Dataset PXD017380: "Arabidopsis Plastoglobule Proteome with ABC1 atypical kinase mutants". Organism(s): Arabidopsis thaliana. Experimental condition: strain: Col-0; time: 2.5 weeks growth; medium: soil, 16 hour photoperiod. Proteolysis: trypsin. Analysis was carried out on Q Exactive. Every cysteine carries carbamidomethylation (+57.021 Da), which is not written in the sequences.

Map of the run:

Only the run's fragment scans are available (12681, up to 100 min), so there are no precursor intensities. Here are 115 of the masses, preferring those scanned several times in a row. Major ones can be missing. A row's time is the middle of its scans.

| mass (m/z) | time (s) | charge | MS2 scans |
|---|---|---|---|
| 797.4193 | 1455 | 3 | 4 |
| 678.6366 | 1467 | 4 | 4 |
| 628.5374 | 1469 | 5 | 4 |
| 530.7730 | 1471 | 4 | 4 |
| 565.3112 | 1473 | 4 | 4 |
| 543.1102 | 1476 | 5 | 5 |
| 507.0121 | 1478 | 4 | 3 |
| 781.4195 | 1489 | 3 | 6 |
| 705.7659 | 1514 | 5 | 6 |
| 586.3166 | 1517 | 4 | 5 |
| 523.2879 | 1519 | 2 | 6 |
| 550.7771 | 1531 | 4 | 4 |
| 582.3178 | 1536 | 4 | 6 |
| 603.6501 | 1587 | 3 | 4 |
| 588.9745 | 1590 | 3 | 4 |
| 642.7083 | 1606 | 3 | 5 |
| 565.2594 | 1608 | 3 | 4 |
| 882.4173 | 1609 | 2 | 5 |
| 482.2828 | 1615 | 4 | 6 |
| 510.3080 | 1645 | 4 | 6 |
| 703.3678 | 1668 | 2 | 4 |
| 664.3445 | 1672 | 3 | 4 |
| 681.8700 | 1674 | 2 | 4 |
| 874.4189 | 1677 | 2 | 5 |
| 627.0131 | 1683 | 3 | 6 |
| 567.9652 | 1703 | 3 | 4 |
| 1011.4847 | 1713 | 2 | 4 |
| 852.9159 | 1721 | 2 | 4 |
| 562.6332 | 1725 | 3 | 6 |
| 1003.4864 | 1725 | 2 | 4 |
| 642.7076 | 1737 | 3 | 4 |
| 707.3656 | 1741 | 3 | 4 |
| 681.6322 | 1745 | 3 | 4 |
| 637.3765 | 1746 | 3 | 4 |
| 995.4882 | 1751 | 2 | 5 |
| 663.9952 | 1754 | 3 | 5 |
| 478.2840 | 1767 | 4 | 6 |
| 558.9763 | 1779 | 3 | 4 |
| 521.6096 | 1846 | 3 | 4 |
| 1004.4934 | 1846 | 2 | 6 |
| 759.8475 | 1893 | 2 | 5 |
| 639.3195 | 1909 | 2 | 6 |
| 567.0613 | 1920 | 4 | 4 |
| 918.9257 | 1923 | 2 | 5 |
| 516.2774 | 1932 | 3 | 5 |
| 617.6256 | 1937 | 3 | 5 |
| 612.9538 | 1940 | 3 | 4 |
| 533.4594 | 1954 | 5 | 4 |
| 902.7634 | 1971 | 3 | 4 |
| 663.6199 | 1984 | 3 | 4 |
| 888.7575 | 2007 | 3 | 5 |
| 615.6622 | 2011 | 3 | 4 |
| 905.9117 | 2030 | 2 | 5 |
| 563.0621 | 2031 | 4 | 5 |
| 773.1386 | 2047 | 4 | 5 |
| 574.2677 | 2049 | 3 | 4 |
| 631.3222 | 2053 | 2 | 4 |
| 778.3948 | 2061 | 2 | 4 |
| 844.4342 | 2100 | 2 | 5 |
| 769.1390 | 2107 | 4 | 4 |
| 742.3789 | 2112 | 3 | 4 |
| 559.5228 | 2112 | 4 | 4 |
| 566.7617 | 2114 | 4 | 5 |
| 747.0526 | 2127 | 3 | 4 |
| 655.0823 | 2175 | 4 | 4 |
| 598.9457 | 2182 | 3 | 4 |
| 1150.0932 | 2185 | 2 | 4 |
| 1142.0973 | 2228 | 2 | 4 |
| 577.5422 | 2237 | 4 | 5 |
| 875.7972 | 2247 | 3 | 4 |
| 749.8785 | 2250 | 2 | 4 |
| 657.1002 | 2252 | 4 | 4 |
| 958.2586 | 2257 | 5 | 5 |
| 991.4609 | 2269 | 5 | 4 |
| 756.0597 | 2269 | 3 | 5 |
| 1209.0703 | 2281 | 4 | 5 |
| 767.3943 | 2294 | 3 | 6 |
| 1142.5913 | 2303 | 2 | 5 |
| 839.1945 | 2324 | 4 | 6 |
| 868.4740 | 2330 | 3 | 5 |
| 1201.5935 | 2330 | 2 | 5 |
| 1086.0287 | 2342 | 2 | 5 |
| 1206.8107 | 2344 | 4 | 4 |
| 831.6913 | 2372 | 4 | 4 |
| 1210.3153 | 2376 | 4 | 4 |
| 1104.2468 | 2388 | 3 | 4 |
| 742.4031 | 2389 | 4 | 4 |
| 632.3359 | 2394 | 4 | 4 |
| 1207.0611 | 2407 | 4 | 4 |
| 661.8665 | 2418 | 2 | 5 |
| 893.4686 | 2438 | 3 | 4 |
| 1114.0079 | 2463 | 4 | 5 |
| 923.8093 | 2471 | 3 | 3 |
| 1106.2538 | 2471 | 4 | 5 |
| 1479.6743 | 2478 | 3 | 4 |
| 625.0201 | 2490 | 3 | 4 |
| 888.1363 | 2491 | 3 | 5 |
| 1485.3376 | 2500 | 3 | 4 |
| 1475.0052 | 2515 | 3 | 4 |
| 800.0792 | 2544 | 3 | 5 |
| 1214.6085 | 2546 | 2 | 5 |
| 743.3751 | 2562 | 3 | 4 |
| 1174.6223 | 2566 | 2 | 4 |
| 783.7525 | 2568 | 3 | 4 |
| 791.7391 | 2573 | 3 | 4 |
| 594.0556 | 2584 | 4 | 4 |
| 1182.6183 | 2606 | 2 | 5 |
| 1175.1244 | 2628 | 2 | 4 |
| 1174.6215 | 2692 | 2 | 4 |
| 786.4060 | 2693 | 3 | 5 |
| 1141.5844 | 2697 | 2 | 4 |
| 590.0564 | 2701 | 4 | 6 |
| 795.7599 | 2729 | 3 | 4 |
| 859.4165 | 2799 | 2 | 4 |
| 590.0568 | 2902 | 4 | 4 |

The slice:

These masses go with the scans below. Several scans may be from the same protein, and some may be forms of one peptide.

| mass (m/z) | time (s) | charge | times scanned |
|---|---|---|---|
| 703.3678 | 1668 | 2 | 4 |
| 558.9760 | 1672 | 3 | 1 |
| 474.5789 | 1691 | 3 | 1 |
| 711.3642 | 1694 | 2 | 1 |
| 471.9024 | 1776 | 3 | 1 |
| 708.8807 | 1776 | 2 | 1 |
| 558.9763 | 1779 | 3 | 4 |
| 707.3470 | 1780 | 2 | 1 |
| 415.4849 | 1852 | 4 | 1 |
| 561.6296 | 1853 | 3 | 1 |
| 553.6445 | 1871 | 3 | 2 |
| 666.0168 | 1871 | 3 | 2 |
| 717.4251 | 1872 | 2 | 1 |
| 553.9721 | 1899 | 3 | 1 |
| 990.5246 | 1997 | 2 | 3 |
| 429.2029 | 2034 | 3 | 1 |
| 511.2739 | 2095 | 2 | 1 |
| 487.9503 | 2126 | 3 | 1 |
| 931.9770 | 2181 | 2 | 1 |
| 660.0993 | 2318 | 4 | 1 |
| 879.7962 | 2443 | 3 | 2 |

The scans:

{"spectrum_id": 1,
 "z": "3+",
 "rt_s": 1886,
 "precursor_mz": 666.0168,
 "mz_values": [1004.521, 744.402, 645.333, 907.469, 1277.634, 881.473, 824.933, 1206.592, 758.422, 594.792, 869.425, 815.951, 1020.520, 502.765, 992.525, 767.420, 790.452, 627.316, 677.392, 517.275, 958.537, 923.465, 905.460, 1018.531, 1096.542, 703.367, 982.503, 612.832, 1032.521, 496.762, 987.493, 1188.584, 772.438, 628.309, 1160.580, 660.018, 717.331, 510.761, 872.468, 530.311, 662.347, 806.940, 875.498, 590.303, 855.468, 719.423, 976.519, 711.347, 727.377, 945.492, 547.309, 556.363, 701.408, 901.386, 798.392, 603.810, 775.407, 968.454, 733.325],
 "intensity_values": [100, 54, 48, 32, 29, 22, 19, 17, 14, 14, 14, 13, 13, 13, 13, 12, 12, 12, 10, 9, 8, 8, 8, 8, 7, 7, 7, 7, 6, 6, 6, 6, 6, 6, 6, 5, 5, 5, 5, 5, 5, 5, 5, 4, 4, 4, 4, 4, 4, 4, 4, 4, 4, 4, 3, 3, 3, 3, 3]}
Best hit: SFIDKKAW(ox)PYVQNDLR
Match confidence: 0.75
Source protein: Oxygen-evolving enhancer protein 3-2, chloroplastic (PSBQ2, Q41932), if the peptide is right
Fragment assignments:
ion	m/z
b8 2+	496.762
y8 2+	502.765
y4	517.275
internal-KKAW(ox)	530.311
y9-H2O 2+	594.792
y9 2+	603.810
y5-H2O	627.316
y5-NH3	628.309
y5	645.333
precursor-H2O 3+	660.018
b6-H2O	701.408
y11 2+	703.367
b6	719.423
y6-NH3	727.377
y6	744.402
y12-H2O 2+	758.422
y12 2+	767.420
b7-H2O	772.438
b7	790.452
y13 2+	824.933
y14-H2O 2+	872.468
y14 2+	881.473
y7	907.469
y8-NH3	987.493
b8	992.525
y8	1004.521
y9-H2O	1188.584
y9	1206.592
y10	1277.634

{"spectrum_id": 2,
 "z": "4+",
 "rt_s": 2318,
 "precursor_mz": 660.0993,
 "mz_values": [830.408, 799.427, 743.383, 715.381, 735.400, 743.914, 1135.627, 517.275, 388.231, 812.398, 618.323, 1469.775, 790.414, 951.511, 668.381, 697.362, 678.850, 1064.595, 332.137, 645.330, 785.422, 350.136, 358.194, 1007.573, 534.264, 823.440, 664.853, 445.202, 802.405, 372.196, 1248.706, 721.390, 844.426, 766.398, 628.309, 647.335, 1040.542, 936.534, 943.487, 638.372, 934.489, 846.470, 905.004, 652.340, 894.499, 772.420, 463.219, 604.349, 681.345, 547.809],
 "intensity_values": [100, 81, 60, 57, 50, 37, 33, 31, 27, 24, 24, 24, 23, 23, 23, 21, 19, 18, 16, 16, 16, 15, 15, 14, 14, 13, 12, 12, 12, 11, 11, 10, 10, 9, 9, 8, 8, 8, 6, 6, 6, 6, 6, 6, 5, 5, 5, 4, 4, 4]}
Best hit: DFSLALKDRFYIQPLS(fo)PTEAAAR
Match confidence: 0.90
Source protein: Oxygen-evolving enhancer protein 3-2, chloroplastic (PSBQ2, Q41932)
Fragment assignments:
ion	m/z
b3	350.136
y7 2+	358.194
y4	388.231
b4-H2O	445.202
b4	463.219
y5	517.275
b5	534.264
y6	618.323
b6	647.335
b11 2+	678.850
y7-H2O	697.362
y7	715.381
b12 2+	735.400
b13-H2O 2+	790.414
b13 2+	799.427
y8-H2O	812.398
y8	830.408
y9	943.487
y10	1040.542
y20-H2O 2+	1135.627
b12	1469.775

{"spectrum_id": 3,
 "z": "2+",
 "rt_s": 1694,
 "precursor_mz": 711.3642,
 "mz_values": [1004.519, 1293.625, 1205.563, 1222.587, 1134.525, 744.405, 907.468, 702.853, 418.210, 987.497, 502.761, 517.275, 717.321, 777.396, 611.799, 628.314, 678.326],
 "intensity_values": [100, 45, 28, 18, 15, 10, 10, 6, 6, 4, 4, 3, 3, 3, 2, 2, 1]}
Best hit: KAW(diox)PYVQNDLR
Match confidence: 0.90
Source protein: Oxygen-evolving enhancer protein 3-2, chloroplastic (PSBQ2, Q41932) (or a close relative)
Fragment assignments:
ion	m/z
b3	418.210
y8 2+	502.761
y4	517.275
y9 2+	611.799
b5	678.326
precursor-NH3 2+	702.853
internal-PYVQND	717.321
y6	744.405
b6	777.396
y7	907.468
y8-NH3	987.497
y8	1004.519
b9	1134.525
y9-NH3	1205.563
y9	1222.587
y10	1293.625

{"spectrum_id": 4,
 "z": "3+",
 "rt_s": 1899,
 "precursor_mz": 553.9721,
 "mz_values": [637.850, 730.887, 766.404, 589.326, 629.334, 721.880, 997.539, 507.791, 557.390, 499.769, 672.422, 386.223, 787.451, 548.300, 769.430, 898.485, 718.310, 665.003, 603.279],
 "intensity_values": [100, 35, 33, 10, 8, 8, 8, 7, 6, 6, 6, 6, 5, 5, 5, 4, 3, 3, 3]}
Best hit: KAWPYVQN(deam)DLRLR
Match confidence: 0.90
Not ruled out: KAWPYVQ(deam)NDLRLR (confidence 0.05)
Positional isomers that this scan does not fully resolve.
Source protein: Oxygen-evolving enhancer protein 3-2, chloroplastic (PSBQ2, Q41932)
Fragment assignments for the first candidate:
ion	m/z
b3	386.223
y8 2+	507.791
precursor-NH3 3+	548.300
y4	557.390
y9 2+	589.326
internal-PYVQN(deam)	603.279
y10-NH3 2+	629.334
y10 2+	637.850
y5	672.422
internal-PYVQN(deam)D	718.310
y11-H2O 2+	721.880
y11 2+	730.887
y12 2+	766.404
y6-H2O	769.430
y6	787.451
y7-NH3	898.485
y8-NH3	997.539

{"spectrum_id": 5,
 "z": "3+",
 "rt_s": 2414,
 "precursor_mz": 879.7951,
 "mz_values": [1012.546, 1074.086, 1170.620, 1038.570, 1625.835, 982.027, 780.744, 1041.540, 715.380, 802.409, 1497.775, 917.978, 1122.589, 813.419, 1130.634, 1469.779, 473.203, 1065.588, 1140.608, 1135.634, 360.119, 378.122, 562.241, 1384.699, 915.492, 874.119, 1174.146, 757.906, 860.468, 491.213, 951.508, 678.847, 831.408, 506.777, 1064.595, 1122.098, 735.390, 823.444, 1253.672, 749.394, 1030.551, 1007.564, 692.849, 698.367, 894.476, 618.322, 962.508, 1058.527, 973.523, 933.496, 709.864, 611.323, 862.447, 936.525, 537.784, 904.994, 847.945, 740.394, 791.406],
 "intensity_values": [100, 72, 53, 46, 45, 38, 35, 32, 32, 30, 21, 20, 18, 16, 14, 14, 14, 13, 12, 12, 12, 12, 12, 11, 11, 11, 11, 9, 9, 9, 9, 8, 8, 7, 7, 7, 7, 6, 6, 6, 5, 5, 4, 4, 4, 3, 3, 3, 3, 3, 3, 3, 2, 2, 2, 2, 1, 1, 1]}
Best hit: DFS(fo)LALKDRFYIQPLSPTEAAAR
Match confidence: 0.40
Not ruled out: (fo)-DFSLALKDRFYIQPLSPTEAAAR (confidence 0.25)
Positional isomers that this scan does not fully resolve.
Source protein: Oxygen-evolving enhancer protein 3-2, chloroplastic (PSBQ2, Q41932), if the peptide is right
Fragment assignments for the first candidate:
ion	m/z
b3-H2O	360.119
b4-H2O	473.203
b4	491.213
y10 2+	506.777
b9 2+	537.784
b10 2+	611.323
y6	618.322
b11 2+	692.849
y7	715.380
b12-H2O 2+	740.394
b12 2+	749.394
y8	802.409
b13 2+	813.419
y15 2+	860.468
precursor-NH3 3+	874.119
y9	915.492
y16 2+	917.978
y17-NH3 2+	973.523
y17 2+	982.027
y10	1012.546
y18 2+	1038.570
y19 2+	1074.086
y11-H2O	1122.589
y20 2+	1130.634
y11	1140.608
b11	1384.699
a12	1469.779
b12	1497.775
b13	1625.835

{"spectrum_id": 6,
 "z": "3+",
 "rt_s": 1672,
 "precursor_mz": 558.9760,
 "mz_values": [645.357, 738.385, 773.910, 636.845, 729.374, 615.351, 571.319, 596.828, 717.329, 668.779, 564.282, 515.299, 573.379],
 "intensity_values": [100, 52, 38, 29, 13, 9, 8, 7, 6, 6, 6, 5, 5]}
Best hit: unidentified

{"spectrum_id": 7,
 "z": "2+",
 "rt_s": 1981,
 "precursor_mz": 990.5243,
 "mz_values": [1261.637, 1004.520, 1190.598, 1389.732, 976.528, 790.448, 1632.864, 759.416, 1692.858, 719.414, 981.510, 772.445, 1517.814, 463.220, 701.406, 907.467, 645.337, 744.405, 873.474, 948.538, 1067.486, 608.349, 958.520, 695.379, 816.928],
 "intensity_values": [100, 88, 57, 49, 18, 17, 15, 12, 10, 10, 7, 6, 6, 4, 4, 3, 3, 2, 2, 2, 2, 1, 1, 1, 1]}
Compared with scan 3, this peptide measures about 558.32 Da heavier. The peaks in common include scan 3's y6, y7 and y8. Shifted by that mass: that scan's b3 to 976.528 (b8 here), b9 to 1692.858 (b14 here).
Best hit: SFIDKKAWPYVQNDLR
Match confidence: 0.99
Source protein: Oxygen-evolving enhancer protein 3-2, chloroplastic (PSBQ2, Q41932)
Fragment assignments:
ion	m/z
b4	463.220
y5	645.337
b6-H2O	701.406
b6	719.414
y6	744.405
y12 2+	759.416
b7-H2O	772.445
b7	790.448
y13 2+	816.928
y14 2+	873.474
y7	907.467
a8	948.538
b8-H2O	958.520
b8	976.528
precursor-H2O 2+	981.510
y8	1004.520
y9	1190.598
y10	1261.637
y11	1389.732
y12	1517.814
y13	1632.864
b14	1692.858

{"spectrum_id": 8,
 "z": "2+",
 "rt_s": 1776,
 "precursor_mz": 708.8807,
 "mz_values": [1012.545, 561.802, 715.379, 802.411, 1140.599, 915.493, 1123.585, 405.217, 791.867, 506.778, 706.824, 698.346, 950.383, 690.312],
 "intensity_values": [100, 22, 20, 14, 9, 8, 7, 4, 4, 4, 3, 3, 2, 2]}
Best hit: YIQPLSPTEAAAR
Match confidence: 0.90
Source protein: Oxygen-evolving enhancer protein 3-2, chloroplastic (PSBQ2, Q41932)
Fragment assignments:
ion	m/z
b3	405.217
y10 2+	506.778
y11-H2O 2+	561.802
y7-NH3	698.346
y7	715.379
y8	802.411
y9	915.493
y10	1012.545
y11-NH3	1123.585
y11	1140.599

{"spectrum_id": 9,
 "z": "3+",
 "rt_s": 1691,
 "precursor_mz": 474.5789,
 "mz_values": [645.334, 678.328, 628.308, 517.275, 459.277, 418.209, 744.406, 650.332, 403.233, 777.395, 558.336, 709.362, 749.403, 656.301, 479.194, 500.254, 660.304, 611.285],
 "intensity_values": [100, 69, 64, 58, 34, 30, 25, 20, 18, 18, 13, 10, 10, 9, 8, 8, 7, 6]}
The same neutral mass as scan 3, in a different charge state and at about the same time. Shared peaks include scan 3's b3, b5, b6, y4 and y6.
Best hit: KAW(diox)PYVQNDLR
Match confidence: 0.85
Source protein: Oxygen-evolving enhancer protein 3-2, chloroplastic (PSBQ2, Q41932) (or a close relative)
Fragment assignments:
ion	m/z
y3	403.233
b3	418.209
internal-W(diox)PY	479.194
y4-NH3	500.254
y4	517.275
y5-NH3	628.308
y5	645.334
a5	650.332
b5	678.328
y6	744.406
a6	749.403
b6	777.395

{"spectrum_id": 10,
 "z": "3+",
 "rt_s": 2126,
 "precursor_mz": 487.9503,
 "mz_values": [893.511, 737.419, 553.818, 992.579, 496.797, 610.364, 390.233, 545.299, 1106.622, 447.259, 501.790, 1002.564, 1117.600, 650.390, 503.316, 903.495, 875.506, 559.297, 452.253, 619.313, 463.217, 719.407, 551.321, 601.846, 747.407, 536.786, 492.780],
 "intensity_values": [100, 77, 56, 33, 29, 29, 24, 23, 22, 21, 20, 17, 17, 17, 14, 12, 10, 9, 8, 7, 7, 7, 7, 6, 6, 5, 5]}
Best hit: EIINVK(fo)SFIDKK
Match confidence: 0.90
Source protein: Oxygen-evolving enhancer protein 3-2, chloroplastic (PSBQ2, Q41932)
Fragment assignments:
ion	m/z
y3	390.233
y7 2+	447.259
b4-H2O	452.253
internal-SFID	463.217
y8 2+	496.797
y4	503.316
y9-NH3 2+	545.299
b5-H2O	551.321
y9 2+	553.818
y10-NH3 2+	601.846
y10 2+	610.364
y5	650.390
y6-H2O	719.407
y6	737.419
y7-H2O	875.506
y7	893.511
y8	992.579
y9	1106.622

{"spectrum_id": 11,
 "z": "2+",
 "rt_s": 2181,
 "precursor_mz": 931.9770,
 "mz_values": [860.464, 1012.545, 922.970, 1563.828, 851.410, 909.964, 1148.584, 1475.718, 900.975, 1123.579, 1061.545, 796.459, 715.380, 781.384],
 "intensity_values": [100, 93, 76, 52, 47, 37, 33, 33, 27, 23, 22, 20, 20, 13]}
Best hit: (fo)-DRFYIQPLSPTEAAAR
Match confidence: 0.40
Source protein: Oxygen-evolving enhancer protein 3-2, chloroplastic (PSBQ2, Q41932), if the peptide is right
Fragment assignments:
ion	m/z
y7	715.380
b6	851.410
y15 2+	860.464
precursor-H2O 2+	922.970
y10	1012.545
b8	1061.545
y11-NH3	1123.579
b9	1148.584
b12	1475.718
y14	1563.828

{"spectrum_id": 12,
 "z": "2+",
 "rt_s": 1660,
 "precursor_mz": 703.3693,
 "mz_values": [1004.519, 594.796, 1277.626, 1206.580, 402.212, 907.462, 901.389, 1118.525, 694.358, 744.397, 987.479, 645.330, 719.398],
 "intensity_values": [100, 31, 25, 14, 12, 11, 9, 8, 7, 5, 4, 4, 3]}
Against scan 3, this peptide measures about 15.99 Da lighter. The peaks in common include scan 3's y6, y7 and y8. Moved by the same mass: scan 3's b3 to 402.212, b9 to 1118.525, y9 to 1206.580, y10 to 1277.626.
Best hit: KAW(ox)PYVQNDLR
Match confidence: 0.90
Source protein: Oxygen-evolving enhancer protein 3-2, chloroplastic (PSBQ2, Q41932) (or a close relative)
Fragment assignments:
ion	m/z
b3	402.212
y9-H2O 2+	594.796
y5	645.330
precursor-H2O 2+	694.358
y6	744.397
y7	907.462
y8-NH3	987.479
y8	1004.519
b9	1118.525
y9	1206.580
y10	1277.626

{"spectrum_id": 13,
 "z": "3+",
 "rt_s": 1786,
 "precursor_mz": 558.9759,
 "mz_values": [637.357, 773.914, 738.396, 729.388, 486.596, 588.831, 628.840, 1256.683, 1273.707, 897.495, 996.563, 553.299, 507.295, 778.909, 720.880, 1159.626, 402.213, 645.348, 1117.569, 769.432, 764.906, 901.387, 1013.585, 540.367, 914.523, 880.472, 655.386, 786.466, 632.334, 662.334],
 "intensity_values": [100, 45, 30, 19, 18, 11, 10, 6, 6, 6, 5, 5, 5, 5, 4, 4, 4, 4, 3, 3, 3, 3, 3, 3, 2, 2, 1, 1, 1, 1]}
Compared with scan 12, this peptide measures about 269.18 Da heavier. The peaks in common include scan 12's b3. Shifted by that mass: that scan's y5 to 914.523 (y7 here), y6 to 1013.585 (y8 here), y8 to 1273.707 (y10 here).
Best hit: KAW(ox)PYVQNDLRLR
Match confidence: 0.90
Source protein: Oxygen-evolving enhancer protein 3-2, chloroplastic (PSBQ2, Q41932)
Fragment assignments:
ion	m/z
b3	402.213
y8 2+	507.295
y4-NH3	540.367
precursor-NH3 3+	553.299
y9 2+	588.831
y10-NH3 2+	628.840
y10 2+	637.357
y5-NH3	655.386
b5	662.334
y11-H2O 2+	729.388
y11 2+	738.396
y12-H2O 2+	764.906
y6-NH3	769.432
y12 2+	773.914
y6	786.466
y7-NH3	897.495
y7	914.523
y8-NH3	996.563
y8	1013.585
y9-NH3	1159.626
y10-NH3	1256.683
y10	1273.707

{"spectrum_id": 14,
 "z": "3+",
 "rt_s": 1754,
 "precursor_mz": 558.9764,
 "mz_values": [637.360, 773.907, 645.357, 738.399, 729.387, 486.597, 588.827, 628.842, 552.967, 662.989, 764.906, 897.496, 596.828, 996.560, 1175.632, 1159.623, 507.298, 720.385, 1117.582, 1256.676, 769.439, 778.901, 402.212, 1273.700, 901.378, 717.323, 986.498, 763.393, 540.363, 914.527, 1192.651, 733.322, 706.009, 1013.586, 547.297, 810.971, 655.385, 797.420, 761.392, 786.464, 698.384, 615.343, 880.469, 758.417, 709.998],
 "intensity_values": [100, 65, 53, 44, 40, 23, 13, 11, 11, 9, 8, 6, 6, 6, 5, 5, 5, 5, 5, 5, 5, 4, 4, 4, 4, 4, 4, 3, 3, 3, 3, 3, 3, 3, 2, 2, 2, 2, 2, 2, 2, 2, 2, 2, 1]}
Same precursor as scan 13. Recurring here: that scan's y7, y8, y8 2+, y9 2+, y10, y10 2+, y11 2+ and y12 2+.
Best hit: KAW(ox)PYVQNDLRLR
Match confidence: 0.90
Source protein: Oxygen-evolving enhancer protein 3-2, chloroplastic (PSBQ2, Q41932)
Fragment assignments:
ion	m/z
b3	402.212
y8 2+	507.298
y4-NH3	540.363
precursor-H2O 3+	552.967
y9 2+	588.827
y10-NH3 2+	628.842
y10 2+	637.360
y5-NH3	655.385
internal-PYVQND	717.323
y11-H2O 2+	729.387
y11 2+	738.399
b6	761.392
y12-H2O 2+	764.906
y6-NH3	769.439
y12 2+	773.907
y6	786.464
y7-NH3	897.496
y7	914.527
y8-NH3	996.560
y8	1013.586
y9-NH3	1159.623
y10-NH3	1256.676
y10	1273.700

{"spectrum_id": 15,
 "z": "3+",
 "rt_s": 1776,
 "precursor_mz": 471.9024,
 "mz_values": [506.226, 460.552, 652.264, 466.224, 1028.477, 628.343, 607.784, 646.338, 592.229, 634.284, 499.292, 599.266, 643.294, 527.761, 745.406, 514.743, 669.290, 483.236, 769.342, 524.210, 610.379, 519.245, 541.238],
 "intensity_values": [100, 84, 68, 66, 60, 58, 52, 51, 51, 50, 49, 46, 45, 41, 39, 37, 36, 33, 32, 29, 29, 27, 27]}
Compared with scan 4, this peptide measures about 246.21 Da lighter. Shifted by that mass, divided by the ion's charge: scan 4's y6 to 541.238 (y4 here), y10 2+ to 514.743 (y8 2+ here), y11 2+ to 607.784 (y9 2+ here).
Best hit: KAWPYVQNDLR with an aluminium ion in place of three protons (+23.958 Da) (unlocalised)
Match confidence: 0.90
Source protein: Oxygen-evolving enhancer protein 3-2, chloroplastic (PSBQ2, Q41932) (or a close relative)
Fragment assignments:
ion	m/z
precursor-NH3 3+	466.224
y8-NH3 2+	506.226
y8 2+	514.743
y4-NH3	524.210
y4	541.238
y9-NH3 2+	599.266
y9 2+	607.784
b5	646.338
y5-NH3	652.264
y5	669.290
b6	745.406
y8	1028.477

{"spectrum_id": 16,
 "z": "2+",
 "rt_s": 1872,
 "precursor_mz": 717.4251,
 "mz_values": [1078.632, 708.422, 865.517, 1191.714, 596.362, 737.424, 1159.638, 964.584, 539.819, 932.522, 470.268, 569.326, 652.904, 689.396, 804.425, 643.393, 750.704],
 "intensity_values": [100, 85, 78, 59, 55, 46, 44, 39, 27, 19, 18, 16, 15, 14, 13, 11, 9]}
Against scan 10, the neutral mass is about 27.99 Da lighter. Shared peaks include scan 10's y6. Moved by the same mass, divided by the ion's charge: that scan's y7 to 865.517, y8 to 964.584, y9 to 1078.632, y9 2+ to 539.819, y10 2+ to 596.362.
Best hit: EIINVKSFIDKK
Match confidence: 0.99
Source protein: Oxygen-evolving enhancer protein 3-2, chloroplastic (PSBQ2, Q41932)
Fragment assignments:
ion	m/z
b4	470.268
y9 2+	539.819
b5	569.326
y10 2+	596.362
y11 2+	652.904
precursor-H2O 2+	708.422
y6	737.424
y7	865.517
y8	964.584
y9	1078.632
b10	1159.638
y10	1191.714

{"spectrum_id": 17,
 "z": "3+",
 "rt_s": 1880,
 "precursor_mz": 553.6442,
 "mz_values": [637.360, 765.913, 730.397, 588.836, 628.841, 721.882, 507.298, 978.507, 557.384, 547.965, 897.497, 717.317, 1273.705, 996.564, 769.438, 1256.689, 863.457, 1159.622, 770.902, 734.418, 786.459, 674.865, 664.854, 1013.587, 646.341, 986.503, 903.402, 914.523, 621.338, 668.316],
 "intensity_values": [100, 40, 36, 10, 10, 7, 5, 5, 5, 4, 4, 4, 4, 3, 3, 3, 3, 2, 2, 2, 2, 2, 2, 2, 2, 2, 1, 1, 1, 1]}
Compared with scan 4, this peptide measures about 0.98 Da lighter. Recurring here: that scan's y4. Moved by the same mass, divided by the ion's charge: that scan's y6 to 786.459, y8 2+ to 507.298, y9 2+ to 588.836, y10 2+ to 637.360, y11 2+ to 730.397.
Best hit: KAWPYVQNDLRLR
Match confidence: 0.99
Source protein: Oxygen-evolving enhancer protein 3-2, chloroplastic (PSBQ2, Q41932)
Fragment assignments:
ion	m/z
y8 2+	507.298
precursor-NH3 3+	547.965
y4	557.384
y9 2+	588.836
y10-NH3 2+	628.841
y10 2+	637.360
b5	646.341
y11-NH3 2+	721.882
y11 2+	730.397
y12 2+	765.913
y6-NH3	769.438
y6	786.459
y7-NH3	897.497
y7	914.523
y8-NH3	996.564
y8	1013.587
y9-NH3	1159.622
y10-NH3	1256.689
y10	1273.705

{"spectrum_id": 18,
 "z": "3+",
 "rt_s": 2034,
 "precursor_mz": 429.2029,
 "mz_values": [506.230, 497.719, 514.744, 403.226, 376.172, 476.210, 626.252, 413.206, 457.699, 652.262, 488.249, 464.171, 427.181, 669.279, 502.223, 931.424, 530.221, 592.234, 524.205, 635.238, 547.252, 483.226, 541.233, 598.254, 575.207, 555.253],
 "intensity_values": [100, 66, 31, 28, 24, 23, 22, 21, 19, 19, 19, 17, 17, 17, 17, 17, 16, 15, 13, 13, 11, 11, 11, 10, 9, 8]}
Against scan 15, this peptide measures about 128.10 Da lighter. Recurring here: that scan's y4, y5 and y8 2+.
Best hit: AWPYVQNDLR, carrying an aluminium ion in place of three protons (+23.958 Da) at an undetermined site
Match confidence: 0.90
Source protein: Oxygen-evolving enhancer protein 3-2, chloroplastic (PSBQ2, Q41932) (or a close relative)
Fragment assignments:
ion	m/z
y6-NH3 2+	376.172
y3	427.181
y7-NH3 2+	457.699
internal-PYVQ	488.249
y8-NH3 2+	506.230
y8 2+	514.744
y4-NH3	524.205
y4	541.233
y5-NH3	652.262
y5	669.279
y7	931.424

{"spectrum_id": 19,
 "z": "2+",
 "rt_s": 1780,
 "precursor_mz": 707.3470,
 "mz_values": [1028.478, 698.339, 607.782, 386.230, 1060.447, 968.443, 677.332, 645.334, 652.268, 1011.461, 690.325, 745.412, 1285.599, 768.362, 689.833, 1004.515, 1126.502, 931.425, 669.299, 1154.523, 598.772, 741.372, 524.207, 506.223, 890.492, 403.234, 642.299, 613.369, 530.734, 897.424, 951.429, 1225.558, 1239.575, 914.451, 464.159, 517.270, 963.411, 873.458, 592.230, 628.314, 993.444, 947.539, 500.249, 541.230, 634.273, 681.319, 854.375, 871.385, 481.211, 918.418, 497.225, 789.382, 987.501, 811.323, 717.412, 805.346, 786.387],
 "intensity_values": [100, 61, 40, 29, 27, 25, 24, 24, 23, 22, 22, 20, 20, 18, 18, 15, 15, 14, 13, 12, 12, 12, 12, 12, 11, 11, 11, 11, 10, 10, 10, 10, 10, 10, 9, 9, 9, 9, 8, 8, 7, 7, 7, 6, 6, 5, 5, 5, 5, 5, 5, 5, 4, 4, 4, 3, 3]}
The same neutral mass as scan 15, in a different charge state and at about the same time. Shared peaks include that scan's b6, y4, y5, y8 and y9 2+.
Best hit: KAWPYVQNDLR, carrying an aluminium ion in place of three protons (+23.958 Da) at an undetermined site
Match confidence: 0.90
Source protein: Oxygen-evolving enhancer protein 3-2, chloroplastic (PSBQ2, Q41932) (or a close relative)
Fragment assignments:
ion	m/z
y8-NH3 2+	506.223
y4-NH3	524.207
y4	541.230
y9-H2O 2+	598.772
y9 2+	607.782
b5-H2O	628.314
y5-NH3	652.268
y5	669.299
precursor-H2O 2+	698.339
a6	717.412
b6	745.412
y6	768.362
b7	873.458
y7	931.425
b8	987.501
y8-NH3	1011.461
y8	1028.478
b9	1126.502
b10	1239.575
y10	1285.599

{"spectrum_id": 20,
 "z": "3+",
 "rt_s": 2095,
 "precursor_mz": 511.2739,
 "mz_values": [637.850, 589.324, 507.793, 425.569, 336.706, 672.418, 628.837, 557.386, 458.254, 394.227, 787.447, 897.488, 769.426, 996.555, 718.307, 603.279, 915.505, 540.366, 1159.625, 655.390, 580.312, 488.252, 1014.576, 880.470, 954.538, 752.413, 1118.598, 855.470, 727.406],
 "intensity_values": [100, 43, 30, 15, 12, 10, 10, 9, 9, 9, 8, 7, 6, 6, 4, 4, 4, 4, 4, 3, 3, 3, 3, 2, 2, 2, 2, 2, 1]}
Against scan 4, the neutral mass is about 128.09 Da lighter. Recurring here: scan 4's y4, y5, y6, y8 2+, y9 2+ and y10 2+.
Best hit: AWPYVQN(deam)DLRLR
Match confidence: 0.99
Source protein: Oxygen-evolving enhancer protein 3-2, chloroplastic (PSBQ2, Q41932)
Fragment assignments:
ion	m/z
y6 2+	394.227
y10 3+	425.569
y7 2+	458.254
internal-PYVQ	488.252
y8 2+	507.793
y4-NH3	540.366
y4	557.386
y9-H2O 2+	580.312
y9 2+	589.324
internal-PYVQN(deam)	603.279
y10-H2O 2+	628.837
y10 2+	637.850
y5-NH3	655.390
y5	672.418
internal-PYVQN(deam)D	718.307
y6-H2O	769.426
y6	787.447
y7-H2O	897.488
y7	915.505
y8-H2O	996.555
y8	1014.576
y9-H2O	1159.625

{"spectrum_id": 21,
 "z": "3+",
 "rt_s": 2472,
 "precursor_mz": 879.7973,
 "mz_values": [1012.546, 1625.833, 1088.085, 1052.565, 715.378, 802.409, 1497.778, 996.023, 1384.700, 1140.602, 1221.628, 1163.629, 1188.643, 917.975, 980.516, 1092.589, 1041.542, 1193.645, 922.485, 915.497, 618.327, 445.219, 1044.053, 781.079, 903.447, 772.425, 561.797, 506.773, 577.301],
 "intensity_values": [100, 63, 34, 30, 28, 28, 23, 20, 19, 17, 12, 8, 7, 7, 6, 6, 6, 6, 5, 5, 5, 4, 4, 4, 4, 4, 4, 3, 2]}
Compared with scan 8, this peptide measures about 1220.62 Da heavier. The peaks in common include scan 8's y7, y8, y9, y10, y10 2+ and y11. Shifted by that mass: scan 8's b3 to 1625.833 (b13 here).
Best hit: DFSLALK(fo)DRFYIQPLSPTEAAAR
Match confidence: 0.90
Source protein: Oxygen-evolving enhancer protein 3-2, chloroplastic (PSBQ2, Q41932)
Fragment assignments:
ion	m/z
y10 2+	506.773
y11-H2O 2+	561.797
y6	618.327
y7	715.378
y8	802.409
y9	915.497
y16 2+	917.975
y17 2+	996.023
y10	1012.546
y18-NH3 2+	1044.053
y18 2+	1052.565
y19 2+	1088.085
y11	1140.602
b10	1221.628
b11	1384.700
b12	1497.778
b13	1625.833

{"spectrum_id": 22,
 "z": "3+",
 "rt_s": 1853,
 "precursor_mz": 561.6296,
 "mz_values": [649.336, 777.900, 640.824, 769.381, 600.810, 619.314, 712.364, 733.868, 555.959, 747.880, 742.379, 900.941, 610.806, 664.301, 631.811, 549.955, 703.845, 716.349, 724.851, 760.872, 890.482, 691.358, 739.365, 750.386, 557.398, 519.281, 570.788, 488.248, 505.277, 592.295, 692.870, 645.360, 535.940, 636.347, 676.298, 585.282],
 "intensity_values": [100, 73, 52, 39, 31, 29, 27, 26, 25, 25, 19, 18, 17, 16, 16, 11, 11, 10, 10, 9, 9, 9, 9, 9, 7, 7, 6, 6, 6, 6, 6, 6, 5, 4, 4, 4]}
Against scan 17, this peptide measures about 23.96 Da heavier. Recurring here: that scan's y4. Shifted by that mass, divided by the ion's charge: scan 17's y8 2+ to 519.281, y9 2+ to 600.810, y10 2+ to 649.336, y11 2+ to 742.379, y12 2+ to 777.900.
Best hit: KAWPYVQNDLRLR + an aluminium ion in place of three protons (+23.958 Da) (site open)
Match confidence: 0.90
Source protein: Oxygen-evolving enhancer protein 3-2, chloroplastic (PSBQ2, Q41932)
Fragment assignments:
ion	m/z
y8 2+	519.281
precursor-NH3 3+	555.959
y4	557.398
y9-NH3 2+	592.295
y9 2+	600.810
y10-NH3 2+	640.824
y10 2+	649.336
y11-NH3 2+	733.868
y11 2+	742.379
y12-NH3 2+	769.381
y12 2+	777.900

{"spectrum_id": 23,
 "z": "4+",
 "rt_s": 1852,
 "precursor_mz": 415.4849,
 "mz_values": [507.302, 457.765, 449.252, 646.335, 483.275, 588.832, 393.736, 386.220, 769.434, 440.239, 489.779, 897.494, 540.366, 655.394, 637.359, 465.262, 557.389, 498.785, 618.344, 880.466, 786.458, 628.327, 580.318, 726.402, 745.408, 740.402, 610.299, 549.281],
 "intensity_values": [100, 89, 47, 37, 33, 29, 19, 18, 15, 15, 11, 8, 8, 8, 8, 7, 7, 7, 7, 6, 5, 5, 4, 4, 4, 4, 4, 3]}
Same neutral mass as scan 17, in a different charge state and at about the same time. Shared peaks include scan 17's b5, y4, y6, y8 2+, y9 2+ and y10 2+.
Best hit: KAWPYVQNDLRLR
Match confidence: 0.99
Source protein: Oxygen-evolving enhancer protein 3-2, chloroplastic (PSBQ2, Q41932)
Fragment assignments:
ion	m/z
b3	386.220
y6 2+	393.736
y7-NH3 2+	449.252
y7 2+	457.765
b4-H2O	465.262
b4	483.275
y8-NH3 2+	498.785
y8 2+	507.302
y4-NH3	540.366
y4	557.389
y9-NH3 2+	580.318
y9 2+	588.832
a5	618.344
b5-H2O	628.327
y10 2+	637.359
b5	646.335
y5-NH3	655.394
b6	745.408
y6-NH3	769.434
y6	786.458
y7-NH3	897.494

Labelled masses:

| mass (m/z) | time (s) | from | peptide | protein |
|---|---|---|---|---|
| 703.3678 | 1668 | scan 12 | KAW(ox)PYVQNDLR | PSBQ2 (or a close relative) |
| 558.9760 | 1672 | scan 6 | unassigned | - |
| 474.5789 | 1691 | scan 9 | KAW(diox)PYVQNDLR | PSBQ2 (or a close relative) |
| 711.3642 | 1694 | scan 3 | KAW(diox)PYVQNDLR | PSBQ2 (or a close relative) |
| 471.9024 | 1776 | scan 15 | KAWPYVQNDLR + an aluminium ion in place of three protons (+23.958 Da) (site open) | PSBQ2 (or a close relative) |
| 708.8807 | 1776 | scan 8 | YIQPLSPTEAAAR | PSBQ2 |
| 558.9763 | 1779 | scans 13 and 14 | KAW(ox)PYVQNDLRLR | PSBQ2 |
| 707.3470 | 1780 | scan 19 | KAWPYVQNDLR + an aluminium ion in place of three protons (+23.958 Da) (site open) | PSBQ2 (or a close relative) |
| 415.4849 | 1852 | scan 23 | KAWPYVQNDLRLR | PSBQ2 |
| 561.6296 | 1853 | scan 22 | KAWPYVQNDLRLR plus an aluminium ion in place of three protons (+23.958 Da), site not determined | PSBQ2 |
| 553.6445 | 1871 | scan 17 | KAWPYVQNDLRLR | PSBQ2 |
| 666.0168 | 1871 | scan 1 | SFIDKKAW(ox)PYVQNDLR (uncertain) | PSBQ2, if the peptide is right |
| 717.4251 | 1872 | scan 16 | EIINVKSFIDKK | PSBQ2 |
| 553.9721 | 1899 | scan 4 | KAWPYVQN(deam)DLRLR (site uncertain) | PSBQ2 |
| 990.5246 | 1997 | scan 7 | SFIDKKAWPYVQNDLR | PSBQ2 |
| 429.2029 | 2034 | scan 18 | AWPYVQNDLR with an aluminium ion in place of three protons (+23.958 Da); the site is not settled | PSBQ2 (or a close relative) |
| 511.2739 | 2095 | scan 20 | AWPYVQN(deam)DLRLR | PSBQ2 |
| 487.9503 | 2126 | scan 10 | EIINVK(fo)SFIDKK | PSBQ2 |
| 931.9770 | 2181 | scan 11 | (fo)-DRFYIQPLSPTEAAAR (only a guess) | PSBQ2, if the peptide is right |
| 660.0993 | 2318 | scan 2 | DFSLALKDRFYIQPLS(fo)PTEAAAR | PSBQ2 |
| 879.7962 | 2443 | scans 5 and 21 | DFSLALK(fo)DRFYIQPLSPTEAAAR | PSBQ2 |

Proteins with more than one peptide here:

- Scans 2, 3, 4, 7, 8, 9, 10, 12, 13, 14, 15, 16, 17, 18, 19, 20, 21, 22 and 23: 8 peptides of Oxygen-evolving enhancer protein 3-2, chloroplastic (PSBQ2, Q41932). These scans cover residues 110-132 and 139-162 of its 230 residues. 2 of the peptides could also come from a close relative. Scans 1, 5 and 11 may belong here too.